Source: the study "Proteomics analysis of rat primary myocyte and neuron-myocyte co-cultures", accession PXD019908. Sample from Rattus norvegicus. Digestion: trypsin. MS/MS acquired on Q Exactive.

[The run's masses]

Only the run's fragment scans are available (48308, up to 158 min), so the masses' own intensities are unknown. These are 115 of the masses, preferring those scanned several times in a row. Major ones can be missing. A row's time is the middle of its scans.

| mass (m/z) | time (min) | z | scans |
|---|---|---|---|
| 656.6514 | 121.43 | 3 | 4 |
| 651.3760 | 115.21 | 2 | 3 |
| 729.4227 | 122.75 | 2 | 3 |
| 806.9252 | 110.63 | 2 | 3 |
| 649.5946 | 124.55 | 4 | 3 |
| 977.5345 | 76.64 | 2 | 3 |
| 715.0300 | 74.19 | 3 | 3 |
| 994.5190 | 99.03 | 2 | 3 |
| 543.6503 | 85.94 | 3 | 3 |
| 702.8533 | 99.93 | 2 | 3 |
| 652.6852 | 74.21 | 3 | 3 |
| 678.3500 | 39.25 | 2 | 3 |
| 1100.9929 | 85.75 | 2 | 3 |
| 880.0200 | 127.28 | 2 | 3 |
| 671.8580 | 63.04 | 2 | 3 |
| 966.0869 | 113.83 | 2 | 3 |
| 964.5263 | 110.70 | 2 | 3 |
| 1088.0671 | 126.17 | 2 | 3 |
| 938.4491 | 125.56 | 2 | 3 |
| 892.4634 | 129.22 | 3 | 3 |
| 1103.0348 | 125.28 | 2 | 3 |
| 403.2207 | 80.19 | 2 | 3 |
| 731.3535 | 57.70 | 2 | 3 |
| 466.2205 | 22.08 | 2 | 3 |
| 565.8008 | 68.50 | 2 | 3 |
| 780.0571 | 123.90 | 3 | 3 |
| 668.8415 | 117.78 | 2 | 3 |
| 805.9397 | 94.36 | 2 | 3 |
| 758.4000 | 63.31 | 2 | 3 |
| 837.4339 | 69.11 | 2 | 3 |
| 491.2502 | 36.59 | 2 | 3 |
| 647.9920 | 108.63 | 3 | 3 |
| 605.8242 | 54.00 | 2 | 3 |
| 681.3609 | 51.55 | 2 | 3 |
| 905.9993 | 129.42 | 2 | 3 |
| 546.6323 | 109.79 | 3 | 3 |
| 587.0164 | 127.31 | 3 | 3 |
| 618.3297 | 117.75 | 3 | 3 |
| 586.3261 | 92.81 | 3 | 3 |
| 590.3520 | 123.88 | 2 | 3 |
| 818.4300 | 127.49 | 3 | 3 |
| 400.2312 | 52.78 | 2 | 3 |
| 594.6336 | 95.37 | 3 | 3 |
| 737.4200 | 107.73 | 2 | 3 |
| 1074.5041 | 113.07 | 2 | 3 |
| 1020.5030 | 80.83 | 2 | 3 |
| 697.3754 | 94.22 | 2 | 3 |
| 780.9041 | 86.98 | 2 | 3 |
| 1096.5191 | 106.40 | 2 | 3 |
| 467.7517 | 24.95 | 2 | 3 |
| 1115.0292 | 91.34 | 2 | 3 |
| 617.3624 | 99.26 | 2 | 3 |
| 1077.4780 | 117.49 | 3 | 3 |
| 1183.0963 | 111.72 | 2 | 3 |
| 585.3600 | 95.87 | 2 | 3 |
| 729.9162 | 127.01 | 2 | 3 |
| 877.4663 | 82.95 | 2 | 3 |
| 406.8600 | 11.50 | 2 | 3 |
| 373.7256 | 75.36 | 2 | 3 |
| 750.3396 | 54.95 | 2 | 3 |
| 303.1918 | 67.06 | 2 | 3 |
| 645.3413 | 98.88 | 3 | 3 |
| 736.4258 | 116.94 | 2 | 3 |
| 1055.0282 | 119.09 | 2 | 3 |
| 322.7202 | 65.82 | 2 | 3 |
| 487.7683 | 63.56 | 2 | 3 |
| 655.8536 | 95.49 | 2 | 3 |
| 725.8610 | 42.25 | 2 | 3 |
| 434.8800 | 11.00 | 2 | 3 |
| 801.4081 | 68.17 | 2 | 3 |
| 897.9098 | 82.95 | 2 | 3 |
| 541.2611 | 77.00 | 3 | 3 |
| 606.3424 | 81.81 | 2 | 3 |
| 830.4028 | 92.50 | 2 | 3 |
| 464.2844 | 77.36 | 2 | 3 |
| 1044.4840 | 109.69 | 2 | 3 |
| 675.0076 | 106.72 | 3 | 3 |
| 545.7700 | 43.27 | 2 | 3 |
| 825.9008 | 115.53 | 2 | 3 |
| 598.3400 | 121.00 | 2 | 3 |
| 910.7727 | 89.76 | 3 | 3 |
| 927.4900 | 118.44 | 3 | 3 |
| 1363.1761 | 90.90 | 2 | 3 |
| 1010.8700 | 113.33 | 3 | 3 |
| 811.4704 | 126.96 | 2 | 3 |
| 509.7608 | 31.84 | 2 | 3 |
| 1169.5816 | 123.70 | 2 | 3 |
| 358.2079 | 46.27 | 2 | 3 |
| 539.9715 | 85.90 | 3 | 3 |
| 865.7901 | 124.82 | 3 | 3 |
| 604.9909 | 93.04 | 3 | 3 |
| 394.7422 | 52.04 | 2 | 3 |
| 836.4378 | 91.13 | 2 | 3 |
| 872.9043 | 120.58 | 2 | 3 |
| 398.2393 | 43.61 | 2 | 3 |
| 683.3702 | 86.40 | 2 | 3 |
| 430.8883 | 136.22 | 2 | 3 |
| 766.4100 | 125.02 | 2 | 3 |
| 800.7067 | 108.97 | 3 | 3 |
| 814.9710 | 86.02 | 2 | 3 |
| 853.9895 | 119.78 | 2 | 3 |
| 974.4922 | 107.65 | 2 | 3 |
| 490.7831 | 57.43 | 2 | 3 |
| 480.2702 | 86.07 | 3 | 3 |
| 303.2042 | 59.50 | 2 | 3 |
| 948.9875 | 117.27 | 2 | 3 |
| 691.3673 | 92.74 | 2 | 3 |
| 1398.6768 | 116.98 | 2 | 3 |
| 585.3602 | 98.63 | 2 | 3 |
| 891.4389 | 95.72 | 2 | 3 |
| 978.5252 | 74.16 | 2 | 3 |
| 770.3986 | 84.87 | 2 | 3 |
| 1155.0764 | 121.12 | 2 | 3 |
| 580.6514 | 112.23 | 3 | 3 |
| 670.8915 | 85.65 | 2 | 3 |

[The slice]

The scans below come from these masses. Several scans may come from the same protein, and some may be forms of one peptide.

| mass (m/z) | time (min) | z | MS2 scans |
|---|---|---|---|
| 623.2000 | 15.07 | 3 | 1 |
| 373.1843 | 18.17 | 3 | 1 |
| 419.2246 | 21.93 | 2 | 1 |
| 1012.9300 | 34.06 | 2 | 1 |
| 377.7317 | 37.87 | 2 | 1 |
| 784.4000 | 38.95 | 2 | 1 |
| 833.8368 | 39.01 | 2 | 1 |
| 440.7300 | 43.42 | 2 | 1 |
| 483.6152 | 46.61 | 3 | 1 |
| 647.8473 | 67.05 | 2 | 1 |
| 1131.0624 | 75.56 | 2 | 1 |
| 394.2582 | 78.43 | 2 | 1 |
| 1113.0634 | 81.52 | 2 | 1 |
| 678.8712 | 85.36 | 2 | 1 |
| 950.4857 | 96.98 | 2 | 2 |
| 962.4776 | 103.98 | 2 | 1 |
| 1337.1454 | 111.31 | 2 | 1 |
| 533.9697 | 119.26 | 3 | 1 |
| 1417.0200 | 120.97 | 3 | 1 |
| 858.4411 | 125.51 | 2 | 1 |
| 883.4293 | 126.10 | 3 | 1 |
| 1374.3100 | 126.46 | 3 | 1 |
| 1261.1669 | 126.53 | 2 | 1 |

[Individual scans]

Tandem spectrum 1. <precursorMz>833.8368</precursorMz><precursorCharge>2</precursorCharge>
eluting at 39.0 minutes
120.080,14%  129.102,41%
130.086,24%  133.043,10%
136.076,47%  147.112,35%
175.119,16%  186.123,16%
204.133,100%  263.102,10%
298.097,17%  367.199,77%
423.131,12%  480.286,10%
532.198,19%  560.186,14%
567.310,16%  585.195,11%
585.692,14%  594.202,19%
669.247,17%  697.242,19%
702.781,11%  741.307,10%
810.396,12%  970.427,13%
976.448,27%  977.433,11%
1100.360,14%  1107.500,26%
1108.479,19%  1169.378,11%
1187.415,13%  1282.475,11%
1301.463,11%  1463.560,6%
Shortlist:
#1 FDC[Carbamidomethyl]HHC[Carbamidomethyl]NESLYGK (0.99)
Annotated peaks: 147.112 = y1, 204.133 = y2, 367.199 = y3, 480.286 = y4, 567.310 = y5, 810.396 = y7, 970.427 = y8, 1107.500 = y9, 702.781 = y11^2+, 263.102 = b2, 423.131 = b3, 560.186 = b4, 697.242 = b5, 1100.360 = b8, 594.202 = b9^2+, 1463.560 = b11, 129.102 = y1-H2O, 130.086 = y1-NH3, 186.123 = y2-H2O, 1169.378 = b9-H2O, 585.195 = b9-H2O^2+, 585.692 = b9-NH3^2+, 1282.475 = b10-H2O, 532.198 = a4, 298.097 = int C[Carbamidomethyl]H, 120.080 = F immonium, 133.043 = C(cam) immonium, 136.076 = Y immonium

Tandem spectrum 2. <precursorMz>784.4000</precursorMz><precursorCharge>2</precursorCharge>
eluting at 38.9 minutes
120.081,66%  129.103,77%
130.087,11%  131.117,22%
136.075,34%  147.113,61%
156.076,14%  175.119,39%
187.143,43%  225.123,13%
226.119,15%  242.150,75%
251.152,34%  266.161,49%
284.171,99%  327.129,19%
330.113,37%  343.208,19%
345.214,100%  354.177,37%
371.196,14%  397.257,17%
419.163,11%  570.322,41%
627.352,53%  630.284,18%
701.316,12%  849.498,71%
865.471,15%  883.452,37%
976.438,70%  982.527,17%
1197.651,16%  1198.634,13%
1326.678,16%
Shortlist:
#1 LQESQVQQGPGAPTK (0.90)
Annotated peaks: 147.113 = y1, 345.214 = y3, 570.322 = y6, 627.352 = y7, 883.452 = y9, 982.527 = y10, 1326.678 = y13, 242.150 = b2, 371.196 = b3, 129.103 = y1-H2O, 130.087 = y1-NH3, 225.123 = b2-NH3, 226.119 = int PGA

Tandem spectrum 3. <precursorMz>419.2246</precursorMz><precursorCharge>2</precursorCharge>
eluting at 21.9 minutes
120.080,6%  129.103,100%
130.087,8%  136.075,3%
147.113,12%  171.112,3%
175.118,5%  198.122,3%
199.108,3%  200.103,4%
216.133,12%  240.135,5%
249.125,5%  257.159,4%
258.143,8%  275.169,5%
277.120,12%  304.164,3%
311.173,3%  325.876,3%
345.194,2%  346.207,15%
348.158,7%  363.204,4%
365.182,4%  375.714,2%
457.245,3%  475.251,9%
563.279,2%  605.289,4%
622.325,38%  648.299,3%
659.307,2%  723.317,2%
Shortlist:
#1 SKFEAQK (0.99)
Annotated peaks: 147.113 = y1, 275.169 = y2, 346.207 = y3, 475.251 = y4, 622.325 = y5, 375.714 = y6^2+, 216.133 = b2, 363.204 = b3, 563.279 = b5, 129.103 = y1-H2O, 130.087 = y1-NH3, 257.159 = y2-H2O, 258.143 = y2-NH3, 457.245 = y4-H2O, 605.289 = y5-NH3, 198.122 = b2-H2O, 199.108 = b2-NH3, 345.194 = b3-H2O, 200.103 = int AQ, 249.125 = int FE-CO, 277.120 = int FE, 348.158 = int FEA, 120.080 = F immonium

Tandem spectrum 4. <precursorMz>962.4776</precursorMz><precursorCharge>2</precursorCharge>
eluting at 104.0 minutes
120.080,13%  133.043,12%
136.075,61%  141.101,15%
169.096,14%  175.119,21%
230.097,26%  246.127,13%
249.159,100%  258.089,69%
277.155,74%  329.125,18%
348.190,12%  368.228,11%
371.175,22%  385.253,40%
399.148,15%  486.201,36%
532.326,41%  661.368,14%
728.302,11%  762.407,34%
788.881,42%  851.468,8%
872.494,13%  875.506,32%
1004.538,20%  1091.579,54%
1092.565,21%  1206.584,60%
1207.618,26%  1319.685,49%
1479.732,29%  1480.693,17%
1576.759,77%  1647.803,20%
Shortlist:
#1 YIAPC[Carbamidomethyl]LDSELTEFPLR (0.99)
Annotated peaks: 175.119 = y1, 385.253 = y3, 532.326 = y4, 661.368 = y5, 762.407 = y6, 875.506 = y7, 1004.538 = y8, 1091.579 = y9, 1206.584 = y10, 1319.685 = y11, 1479.732 = y12, 1576.759 = y13, 788.881 = y13^2+, 1647.803 = y14, 277.155 = b2, 348.190 = b3, 368.228 = y3-NH3, 249.159 = a2, 141.101 = int AP-CO, 169.096 = int AP, 230.097 = int PC[Carbamidomethyl]-CO, 258.089 = int PC[Carbamidomethyl], 329.125 = int APC[Carbamidomethyl], 371.175 = int PC[Carbamidomethyl]L, 486.201 = int PC[Carbamidomethyl]LD, 120.080 = F immonium, 133.043 = C(cam) immonium, 136.075 = Y immonium

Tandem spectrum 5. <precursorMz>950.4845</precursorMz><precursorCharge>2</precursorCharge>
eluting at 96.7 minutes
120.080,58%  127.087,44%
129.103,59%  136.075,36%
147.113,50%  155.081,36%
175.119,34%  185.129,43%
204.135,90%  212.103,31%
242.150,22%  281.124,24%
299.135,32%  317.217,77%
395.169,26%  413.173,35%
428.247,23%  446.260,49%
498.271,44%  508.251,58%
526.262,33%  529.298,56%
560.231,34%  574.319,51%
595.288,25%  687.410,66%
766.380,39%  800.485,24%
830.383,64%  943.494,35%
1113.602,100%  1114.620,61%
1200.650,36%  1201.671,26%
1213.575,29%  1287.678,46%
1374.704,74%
Shortlist:
#1 GPGSGGLSSSPSEILQELGK (0.99)
Annotated peaks: 147.113 = y1, 204.135 = y2, 317.217 = y3, 446.260 = y4, 574.319 = y5, 687.410 = y6, 800.485 = y7, 1113.602 = y10, 1200.650 = y11, 1287.678 = y12, 1374.704 = y13, 155.081 = b2, 212.103 = b3, 299.135 = b4, 413.173 = b6, 526.262 = b7, 1213.575 = b14, 129.103 = y1-H2O, 428.247 = y4-H2O, 281.124 = b4-H2O, 395.169 = b6-H2O, 508.251 = b7-H2O, 595.288 = b8-H2O, 127.087 = a2, 242.150 = int LQ

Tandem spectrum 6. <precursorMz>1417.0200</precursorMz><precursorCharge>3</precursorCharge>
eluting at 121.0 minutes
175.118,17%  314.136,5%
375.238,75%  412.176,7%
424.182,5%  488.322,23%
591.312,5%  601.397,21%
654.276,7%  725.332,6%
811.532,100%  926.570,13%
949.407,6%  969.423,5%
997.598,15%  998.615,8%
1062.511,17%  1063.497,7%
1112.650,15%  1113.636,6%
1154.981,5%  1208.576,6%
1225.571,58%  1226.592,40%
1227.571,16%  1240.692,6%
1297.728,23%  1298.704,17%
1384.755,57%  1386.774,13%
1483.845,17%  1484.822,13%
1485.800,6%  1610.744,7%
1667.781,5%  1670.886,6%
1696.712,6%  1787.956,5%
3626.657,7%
Shortlist:
#1 KSDLFQDDLYPDTAGPDAALEAEDWVSGQDADPILISLR at M+2 (0.90)
Annotated peaks: 175.118 = y1, 375.238 = y3, 488.322 = y4, 601.397 = y5, 811.532 = y7, 926.570 = y8, 997.598 = y9, 1112.650 = y10, 1240.692 = y11, 1297.728 = y12, 1384.755 = y13, 591.312 = b5, 1062.511 = b9, 1225.571 = b10, 314.136 = b3-NH3

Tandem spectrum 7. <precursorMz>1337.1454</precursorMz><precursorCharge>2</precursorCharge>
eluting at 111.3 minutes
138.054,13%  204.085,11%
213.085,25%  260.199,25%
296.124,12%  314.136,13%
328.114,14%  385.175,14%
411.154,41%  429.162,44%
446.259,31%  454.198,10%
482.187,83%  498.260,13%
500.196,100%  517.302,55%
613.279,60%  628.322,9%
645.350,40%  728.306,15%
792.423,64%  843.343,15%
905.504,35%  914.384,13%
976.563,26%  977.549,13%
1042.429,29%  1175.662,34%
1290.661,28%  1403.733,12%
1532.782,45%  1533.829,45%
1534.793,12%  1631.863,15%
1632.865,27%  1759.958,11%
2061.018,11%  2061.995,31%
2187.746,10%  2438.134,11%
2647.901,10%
Shortlist:
#1 DPDTAIDDAQVELDAQALFQAGELK (0.99)
Annotated peaks: 260.199 = y2, 446.259 = y4, 517.302 = y5, 645.350 = y6, 792.423 = y7, 905.504 = y8, 976.563 = y9, 1175.662 = y11, 1290.661 = y12, 1403.733 = y13, 1532.782 = y14, 1631.863 = y15, 2061.018 = y19, 213.085 = b2, 328.114 = b3, 429.162 = b4, 500.196 = b5, 613.279 = b6, 728.306 = b7, 843.343 = b8, 914.384 = b9, 1042.429 = b10, 628.322 = y6-NH3, 411.154 = b4-H2O, 482.187 = b5-H2O, 296.124 = int PDT-H2O, 314.136 = int PDT, 1632.865 = y15 iso1

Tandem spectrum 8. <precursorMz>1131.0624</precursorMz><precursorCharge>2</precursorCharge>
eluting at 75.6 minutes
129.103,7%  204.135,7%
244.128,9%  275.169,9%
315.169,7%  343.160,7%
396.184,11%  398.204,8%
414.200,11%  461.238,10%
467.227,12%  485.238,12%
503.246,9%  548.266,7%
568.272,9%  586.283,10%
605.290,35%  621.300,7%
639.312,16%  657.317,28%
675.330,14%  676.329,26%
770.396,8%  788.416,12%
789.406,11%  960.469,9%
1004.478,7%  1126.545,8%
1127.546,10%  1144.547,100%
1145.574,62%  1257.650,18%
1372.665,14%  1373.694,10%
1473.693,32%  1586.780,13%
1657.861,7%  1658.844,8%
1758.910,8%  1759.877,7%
Shortlist:
#1 SGVSTATAITDIPSGNLAGSGEAGK (0.99)
Annotated peaks: 204.135 = y2, 275.169 = y3, 461.238 = y5, 548.266 = y6, 605.290 = y7, 676.329 = y8, 789.406 = y9, 960.469 = y11, 1144.547 = y13, 1257.650 = y14, 1372.665 = y15, 1473.693 = y16, 1586.780 = y17, 1657.861 = y18, 1758.910 = y19, 244.128 = b3, 503.246 = b6, 675.330 = b8, 788.416 = b9, 1004.478 = b11, 129.103 = y1-H2O, 1126.545 = y13-H2O, 1127.546 = y13-NH3, 414.200 = b5-H2O, 485.238 = b6-H2O, 586.283 = b7-H2O, 657.317 = b8-H2O, 770.396 = b9-H2O

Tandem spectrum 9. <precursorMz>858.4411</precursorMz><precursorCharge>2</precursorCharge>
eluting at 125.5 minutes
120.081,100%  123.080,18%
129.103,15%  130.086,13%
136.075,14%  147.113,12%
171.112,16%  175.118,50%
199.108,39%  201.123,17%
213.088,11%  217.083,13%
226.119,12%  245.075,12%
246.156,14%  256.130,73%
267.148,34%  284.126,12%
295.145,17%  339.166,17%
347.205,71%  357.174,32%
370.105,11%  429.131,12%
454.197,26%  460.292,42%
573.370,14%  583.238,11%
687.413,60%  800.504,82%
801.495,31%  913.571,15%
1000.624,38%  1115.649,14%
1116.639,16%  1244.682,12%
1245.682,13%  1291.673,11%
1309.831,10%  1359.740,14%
Shortlist:
#1 [Formyl]-GLGTDEDSILNLLTAR (0.85)
Annotated peaks: 175.118 = y1, 246.156 = y2, 347.205 = y3, 460.292 = y4, 573.370 = y5, 687.413 = y6, 800.504 = y7, 913.571 = y8, 1000.624 = y9, 1115.649 = y10, 1244.682 = y11, 199.108 = b2, 256.130 = b3, 357.174 = b4, 339.166 = b4-H2O, 454.197 = b5-H2O, 583.238 = b6-H2O, 171.112 = a2, 201.123 = int SI, 217.083 = int TD, 245.075 = int DE, 1245.682 = y11 iso1

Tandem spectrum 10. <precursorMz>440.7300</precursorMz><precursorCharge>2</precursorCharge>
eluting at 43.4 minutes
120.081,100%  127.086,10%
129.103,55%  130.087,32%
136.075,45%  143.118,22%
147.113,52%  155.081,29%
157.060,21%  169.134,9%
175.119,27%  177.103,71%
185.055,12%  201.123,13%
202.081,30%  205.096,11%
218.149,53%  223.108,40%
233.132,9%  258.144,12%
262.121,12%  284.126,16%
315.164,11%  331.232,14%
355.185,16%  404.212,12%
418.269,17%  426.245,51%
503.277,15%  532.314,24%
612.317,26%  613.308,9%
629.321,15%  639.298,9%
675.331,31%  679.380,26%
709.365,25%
Shortlist:
#1 SNFNSLAK (0.99)
Annotated peaks: 147.113 = y1, 218.149 = y2, 331.232 = y3, 418.269 = y4, 532.314 = y5, 679.380 = y6, 202.081 = b2, 129.103 = y1-H2O, 130.087 = y1-NH3, 201.123 = y2-NH3, 258.144 = y5-NH3^2+, 185.055 = b2-NH3, 120.081 = F immonium

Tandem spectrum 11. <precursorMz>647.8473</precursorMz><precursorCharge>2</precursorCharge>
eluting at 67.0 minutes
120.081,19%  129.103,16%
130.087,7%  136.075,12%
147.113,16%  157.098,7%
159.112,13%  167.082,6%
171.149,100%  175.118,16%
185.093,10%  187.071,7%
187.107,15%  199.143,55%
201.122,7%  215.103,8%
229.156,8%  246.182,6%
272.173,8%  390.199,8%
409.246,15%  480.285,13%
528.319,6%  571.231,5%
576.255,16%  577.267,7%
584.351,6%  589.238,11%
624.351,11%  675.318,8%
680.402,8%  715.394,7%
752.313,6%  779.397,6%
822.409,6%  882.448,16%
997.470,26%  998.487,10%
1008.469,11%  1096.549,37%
Shortlist:
#1 VVVDSDSLAYVK (0.99)
Annotated peaks: 147.113 = y1, 246.182 = y2, 409.246 = y3, 480.285 = y4, 680.402 = y6, 882.448 = y8, 997.470 = y9, 1096.549 = y10, 199.143 = b2, 129.103 = y1-H2O, 130.087 = y1-NH3, 229.156 = y2-NH3, 171.149 = a2, 187.107 = int VD-CO, 201.122 = int SL, 215.103 = int VD, 136.075 = Y immonium

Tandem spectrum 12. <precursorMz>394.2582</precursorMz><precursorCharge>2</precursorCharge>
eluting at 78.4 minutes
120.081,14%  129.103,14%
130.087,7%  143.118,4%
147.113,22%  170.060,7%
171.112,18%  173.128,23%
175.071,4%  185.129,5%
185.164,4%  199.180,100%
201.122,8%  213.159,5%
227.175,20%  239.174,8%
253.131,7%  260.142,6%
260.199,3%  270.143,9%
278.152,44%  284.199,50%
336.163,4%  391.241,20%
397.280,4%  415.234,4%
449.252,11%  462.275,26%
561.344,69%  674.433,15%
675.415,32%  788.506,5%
Shortlist:
#1 LIVALMK (0.98)
Annotated peaks: 147.113 = y1, 278.152 = y2, 391.241 = y3, 462.275 = y4, 561.344 = y5, 674.433 = y6, 227.175 = b2, 397.280 = b4, 129.103 = y1-H2O, 130.087 = y1-NH3, 260.142 = y2-H2O, 199.180 = a2, 143.118 = int VA-CO, 171.112 = int VA, 185.129 = int AL, 185.164 = int IV-CO, 213.159 = int IV, 284.199 = int IVA

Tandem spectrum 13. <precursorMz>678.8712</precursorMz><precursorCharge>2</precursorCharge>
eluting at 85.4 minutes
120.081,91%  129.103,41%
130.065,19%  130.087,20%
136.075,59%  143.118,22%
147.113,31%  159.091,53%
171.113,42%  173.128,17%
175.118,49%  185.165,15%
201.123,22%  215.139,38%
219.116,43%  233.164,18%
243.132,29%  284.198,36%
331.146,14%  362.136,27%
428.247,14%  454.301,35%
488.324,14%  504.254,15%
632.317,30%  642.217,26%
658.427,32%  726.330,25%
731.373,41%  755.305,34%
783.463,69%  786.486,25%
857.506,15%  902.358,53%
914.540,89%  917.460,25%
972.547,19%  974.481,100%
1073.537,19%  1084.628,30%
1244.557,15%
Shortlist:
#1 LGLVGWVQNTNR (0.99)
Annotated peaks: 175.118 = y1, 504.254 = y4, 632.317 = y5, 731.373 = y6, 917.460 = y7, 974.481 = y8, 1073.537 = y9, 171.113 = b2, 284.198 = b3, 143.118 = a2, 159.091 = W immonium

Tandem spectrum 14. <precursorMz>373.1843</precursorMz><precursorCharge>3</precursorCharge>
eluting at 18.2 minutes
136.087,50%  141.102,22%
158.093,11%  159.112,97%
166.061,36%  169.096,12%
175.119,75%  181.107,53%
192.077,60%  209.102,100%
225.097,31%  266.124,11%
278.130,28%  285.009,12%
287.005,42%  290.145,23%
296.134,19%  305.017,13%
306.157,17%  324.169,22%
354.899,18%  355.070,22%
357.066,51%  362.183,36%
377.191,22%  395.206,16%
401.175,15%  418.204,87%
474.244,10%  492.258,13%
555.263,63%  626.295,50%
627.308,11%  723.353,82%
Shortlist:
#1 AHSVPAHQDR (0.90)
Annotated peaks: 175.119 = y1, 290.145 = y2, 418.204 = y3, 555.263 = y4, 626.295 = y5, 723.353 = y6, 362.183 = y6^2+, 209.102 = b2, 296.134 = b3, 395.206 = b4, 492.258 = b5, 158.093 = y1-NH3, 401.175 = y3-NH3, 377.191 = b4-H2O, 474.244 = b5-H2O, 181.107 = a2, 141.102 = int PA-CO, 169.096 = int PA, 225.097 = int HS, 266.124 = int HQ, 306.157 = int PAH, 324.169 = int HSV

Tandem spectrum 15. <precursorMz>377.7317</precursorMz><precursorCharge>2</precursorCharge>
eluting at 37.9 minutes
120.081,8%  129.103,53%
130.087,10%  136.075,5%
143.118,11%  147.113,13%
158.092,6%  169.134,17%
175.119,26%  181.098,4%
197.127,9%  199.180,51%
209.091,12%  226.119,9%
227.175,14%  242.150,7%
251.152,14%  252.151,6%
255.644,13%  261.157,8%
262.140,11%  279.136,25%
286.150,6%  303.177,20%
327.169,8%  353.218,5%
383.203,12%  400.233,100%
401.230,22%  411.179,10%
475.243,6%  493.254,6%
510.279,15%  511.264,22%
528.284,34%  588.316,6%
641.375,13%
Shortlist:
#1 LLQPGAR (0.99)
Annotated peaks: 175.119 = y1, 303.177 = y3, 400.233 = y4, 528.284 = y5, 641.375 = y6, 227.175 = b2, 158.092 = y1-NH3, 286.150 = y3-NH3, 383.203 = y4-NH3, 511.264 = y5-NH3, 199.180 = a2, 226.119 = int QP, 242.150 = int LQ

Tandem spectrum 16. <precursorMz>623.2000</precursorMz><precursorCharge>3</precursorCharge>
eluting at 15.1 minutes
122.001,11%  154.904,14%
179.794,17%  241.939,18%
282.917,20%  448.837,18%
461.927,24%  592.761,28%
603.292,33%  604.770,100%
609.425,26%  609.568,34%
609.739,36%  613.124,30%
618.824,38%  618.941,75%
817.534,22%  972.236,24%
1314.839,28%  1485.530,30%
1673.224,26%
Shortlist: no reliable match

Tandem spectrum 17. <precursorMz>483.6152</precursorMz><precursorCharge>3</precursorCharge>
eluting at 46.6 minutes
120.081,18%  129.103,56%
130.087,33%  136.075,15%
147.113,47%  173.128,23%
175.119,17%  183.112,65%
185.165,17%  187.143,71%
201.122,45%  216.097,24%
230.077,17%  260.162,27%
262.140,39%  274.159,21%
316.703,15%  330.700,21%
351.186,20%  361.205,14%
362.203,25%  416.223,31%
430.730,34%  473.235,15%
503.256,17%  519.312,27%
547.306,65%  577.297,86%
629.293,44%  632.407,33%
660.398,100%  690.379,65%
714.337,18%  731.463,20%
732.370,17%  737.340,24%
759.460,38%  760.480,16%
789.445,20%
Shortlist:
#1 GHRPVLVLSQNTK (0.99)
Annotated peaks: 147.113 = y1, 362.203 = y3, 577.297 = y5, 690.379 = y6, 789.445 = y7, 351.186 = b3, 547.306 = b5, 274.159 = b5^2+, 660.398 = b6, 330.700 = b6^2+, 759.460 = b7, 129.103 = y1-H2O, 130.087 = y1-NH3, 473.235 = y4-NH3, 519.312 = a5, 731.463 = a7, 173.128 = int LS-CO, 183.112 = int LS-H2O, 201.122 = int LS, 216.097 = int SQ

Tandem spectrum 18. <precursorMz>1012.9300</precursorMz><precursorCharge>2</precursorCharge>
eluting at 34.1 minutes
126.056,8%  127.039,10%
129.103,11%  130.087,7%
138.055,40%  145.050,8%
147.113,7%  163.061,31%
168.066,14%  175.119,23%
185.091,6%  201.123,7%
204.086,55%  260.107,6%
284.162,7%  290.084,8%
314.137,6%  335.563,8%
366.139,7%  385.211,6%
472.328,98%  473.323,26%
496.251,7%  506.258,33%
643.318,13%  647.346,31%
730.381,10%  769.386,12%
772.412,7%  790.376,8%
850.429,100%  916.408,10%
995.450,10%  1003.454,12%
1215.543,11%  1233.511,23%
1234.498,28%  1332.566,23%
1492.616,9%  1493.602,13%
Shortlist:
#1 LSTTEC[Carbamidomethyl]VDDSGESHGSNTK at M+1 (0.99)
Annotated peaks: 147.113 = y1, 506.258 = y5, 643.318 = y6, 916.408 = y9, 1003.454 = y10, 1233.511 = y12, 1332.566 = y13, 1492.616 = y14, 201.123 = b2, 129.103 = y1-H2O, 130.087 = y1-NH3, 284.162 = b3-H2O, 385.211 = b4-H2O

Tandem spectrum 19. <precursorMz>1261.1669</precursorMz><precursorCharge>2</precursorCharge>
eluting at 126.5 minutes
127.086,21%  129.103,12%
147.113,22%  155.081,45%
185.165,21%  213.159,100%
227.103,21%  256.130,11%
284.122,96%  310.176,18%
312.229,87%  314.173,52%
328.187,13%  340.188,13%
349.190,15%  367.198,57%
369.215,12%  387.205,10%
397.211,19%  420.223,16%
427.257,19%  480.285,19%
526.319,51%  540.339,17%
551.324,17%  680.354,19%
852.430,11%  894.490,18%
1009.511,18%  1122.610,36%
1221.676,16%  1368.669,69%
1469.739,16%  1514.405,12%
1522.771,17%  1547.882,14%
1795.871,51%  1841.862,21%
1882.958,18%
Shortlist:
#1 LVVVDISPAGTTPGSYLGNFIAAMK (0.90)
Annotated peaks: 147.113 = y1, 349.190 = y3, 420.223 = y4, 1469.739 = y14, 1795.871 = y18, 1882.958 = y19, 213.159 = b2, 312.229 = b3, 526.319 = b5, 129.103 = y1-H2O, 185.165 = a2, 256.130 = int SPA, 314.173 = int VVD, 328.187 = int VDI, 369.215 = int ISPA, 387.205 = int IAAM, 427.257 = int VVDI

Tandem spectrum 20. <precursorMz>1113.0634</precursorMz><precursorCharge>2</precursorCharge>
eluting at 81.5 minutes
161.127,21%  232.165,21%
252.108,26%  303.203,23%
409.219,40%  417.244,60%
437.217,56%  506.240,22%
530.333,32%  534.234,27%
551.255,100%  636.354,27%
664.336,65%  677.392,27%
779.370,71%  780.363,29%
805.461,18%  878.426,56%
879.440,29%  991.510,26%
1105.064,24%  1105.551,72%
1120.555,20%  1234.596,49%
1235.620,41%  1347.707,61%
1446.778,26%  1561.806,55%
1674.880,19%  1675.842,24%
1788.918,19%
Shortlist: none found

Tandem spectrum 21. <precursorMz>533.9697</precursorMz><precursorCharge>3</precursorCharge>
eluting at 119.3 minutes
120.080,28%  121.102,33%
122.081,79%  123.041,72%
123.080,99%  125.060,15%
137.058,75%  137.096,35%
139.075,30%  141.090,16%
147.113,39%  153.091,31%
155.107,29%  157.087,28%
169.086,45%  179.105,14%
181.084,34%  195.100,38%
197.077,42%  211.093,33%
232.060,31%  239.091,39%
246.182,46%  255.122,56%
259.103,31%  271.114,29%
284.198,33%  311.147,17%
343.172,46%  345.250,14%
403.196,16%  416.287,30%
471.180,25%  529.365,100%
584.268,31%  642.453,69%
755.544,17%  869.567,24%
Shortlist:
#1 ETSGNLENLLLAVVK (0.99)
Annotated peaks: 147.113 = y1, 246.182 = y2, 345.250 = y3, 416.287 = y4, 529.365 = y5, 642.453 = y6, 755.544 = y7, 869.567 = y8, 471.180 = b5-H2O, 584.268 = b6-H2O, 259.103 = int SGN, 284.198 = int LAV

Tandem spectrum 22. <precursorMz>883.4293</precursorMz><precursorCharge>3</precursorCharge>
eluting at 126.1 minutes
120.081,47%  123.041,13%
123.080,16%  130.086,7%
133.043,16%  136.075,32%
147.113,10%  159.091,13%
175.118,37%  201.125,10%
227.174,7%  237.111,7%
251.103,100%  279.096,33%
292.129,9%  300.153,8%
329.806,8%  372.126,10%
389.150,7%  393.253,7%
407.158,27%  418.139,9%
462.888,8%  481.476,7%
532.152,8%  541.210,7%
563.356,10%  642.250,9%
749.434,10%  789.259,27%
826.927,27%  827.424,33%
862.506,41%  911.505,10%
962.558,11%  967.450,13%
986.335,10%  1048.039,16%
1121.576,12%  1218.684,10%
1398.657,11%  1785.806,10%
Shortlist:
#1 DYQFTILDVRPAFDSFSAVWDR (0.90)
Annotated peaks: 175.118 = y1, 967.450 = y8, 826.927 = y14^2+, 1048.039 = y18^2+, 1121.576 = y19^2+, 279.096 = b2, 407.158 = b3, 389.150 = b3-H2O, 251.103 = a2, 227.174 = int IL, 292.129 = int YQ, 120.081 = F immonium, 136.075 = Y immonium, 159.091 = W immonium, 827.424 = y14^2+ iso1

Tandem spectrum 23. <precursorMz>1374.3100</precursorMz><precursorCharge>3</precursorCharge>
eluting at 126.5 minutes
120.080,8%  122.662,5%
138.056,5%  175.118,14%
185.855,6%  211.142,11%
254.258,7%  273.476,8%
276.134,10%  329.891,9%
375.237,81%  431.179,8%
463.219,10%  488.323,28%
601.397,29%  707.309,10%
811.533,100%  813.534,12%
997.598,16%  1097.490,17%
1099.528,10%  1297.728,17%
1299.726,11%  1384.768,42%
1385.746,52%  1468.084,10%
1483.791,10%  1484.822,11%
Shortlist:
#1 SDLFQDDLYPDTAGPDAALEAEDWVSGQDADPILISLR at M+2 (0.50)
#2 SDLFQDDLYPDTAGPDAALEAEDWVSGQ[Deamidated]DADPILISLR at M+1 (0.35)
Annotated peaks for the first candidate: 175.118 = y1, 375.237 = y3, 488.323 = y4, 601.397 = y5, 811.533 = y7, 997.598 = y9, 1297.728 = y12, 1384.768 = y13, 1483.791 = y14, 463.219 = b4, 1097.490 = b9, 211.142 = int PI, 276.134 = int FQ, 120.080 = F immonium

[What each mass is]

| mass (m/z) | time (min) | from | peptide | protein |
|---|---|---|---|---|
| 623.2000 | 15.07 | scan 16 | no label | - |
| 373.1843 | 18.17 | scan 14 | AHSVPAHQDR | Hccs |
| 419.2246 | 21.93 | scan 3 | SKFEAQK | Idh1 |
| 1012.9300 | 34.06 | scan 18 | LSTTEC[Carbamidomethyl]VDDSGESHGSNTK at M+1 | Pxdn |
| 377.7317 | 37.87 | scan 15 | LLQPGAR | Comt |
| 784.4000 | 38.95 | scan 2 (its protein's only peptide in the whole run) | LQESQVQQGPGAPTK | Gle1 (rests on one peptide) |
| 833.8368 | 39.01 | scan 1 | FDC[Carbamidomethyl]HHC[Carbamidomethyl]NESLYGK | Fhl2 |
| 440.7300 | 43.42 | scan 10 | SNFNSLAK | Abhd11 |
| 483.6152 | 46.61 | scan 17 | GHRPVLVLSQNTK | Cct3 |
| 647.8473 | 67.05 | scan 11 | VVVDSDSLAYVK | Isca2 |
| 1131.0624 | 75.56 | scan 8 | SGVSTATAITDIPSGNLAGSGEAGK | Coro1b |
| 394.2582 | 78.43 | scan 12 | LIVALMK | Anxa5 |
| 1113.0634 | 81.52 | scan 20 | no label | - |
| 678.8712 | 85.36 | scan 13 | LGLVGWVQNTNR | Acyp1 |
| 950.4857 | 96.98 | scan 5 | GPGSGGLSSSPSEILQELGK | Gls |
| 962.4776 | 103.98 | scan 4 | YIAPC[Carbamidomethyl]LDSELTEFPLR | Sparc |
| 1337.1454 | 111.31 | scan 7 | DPDTAIDDAQVELDAQALFQAGELK | Anxa5 |
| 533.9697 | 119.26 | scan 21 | ETSGNLENLLLAVVK | Anxa5 |
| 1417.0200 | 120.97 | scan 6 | KSDLFQDDLYPDTAGPDAALEAEDWVSGQDADPILISLR at M+2 | Coro1b |
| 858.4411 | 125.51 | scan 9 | [Formyl]-GLGTDEDSILNLLTAR | Anxa5 |
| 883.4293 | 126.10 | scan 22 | DYQFTILDVRPAFDSFSAVWDR | Hccs |
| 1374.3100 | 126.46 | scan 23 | SDLFQDDLYPDTAGPDAALEAEDWVSGQDADPILISLR at M+2 (uncertain) | Coro1b |
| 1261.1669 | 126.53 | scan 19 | LVVVDISPAGTTPGSYLGNFIAAMK | Abhd11 |

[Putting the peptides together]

- Scans 6, 8 and 23: 3 peptides of Coronin-1B (Coro1b, O89046). These scans cover residues 355-393 and 423-447 of its 484 residues.
- Scans 7, 9, 12 and 21: 4 peptides of Annexin A5 (Anxa5, P14668). These scans cover residues 28-43, 78-84, 160-184 and 226-240 of its 319 residues.
- Scans 10 and 19: 2 peptides of sn-1-specific diacylglycerol lipase ABHD11 (Abhd11, A0A8I6AS56). These scans cover residues 107-114 and 188-212 of its 342 residues.
- Scans 14 and 22: 2 peptides of Holocytochrome c-type synthase (Hccs, D3ZL85). These scans cover residues 56-65 and 243-264 of its 274 residues.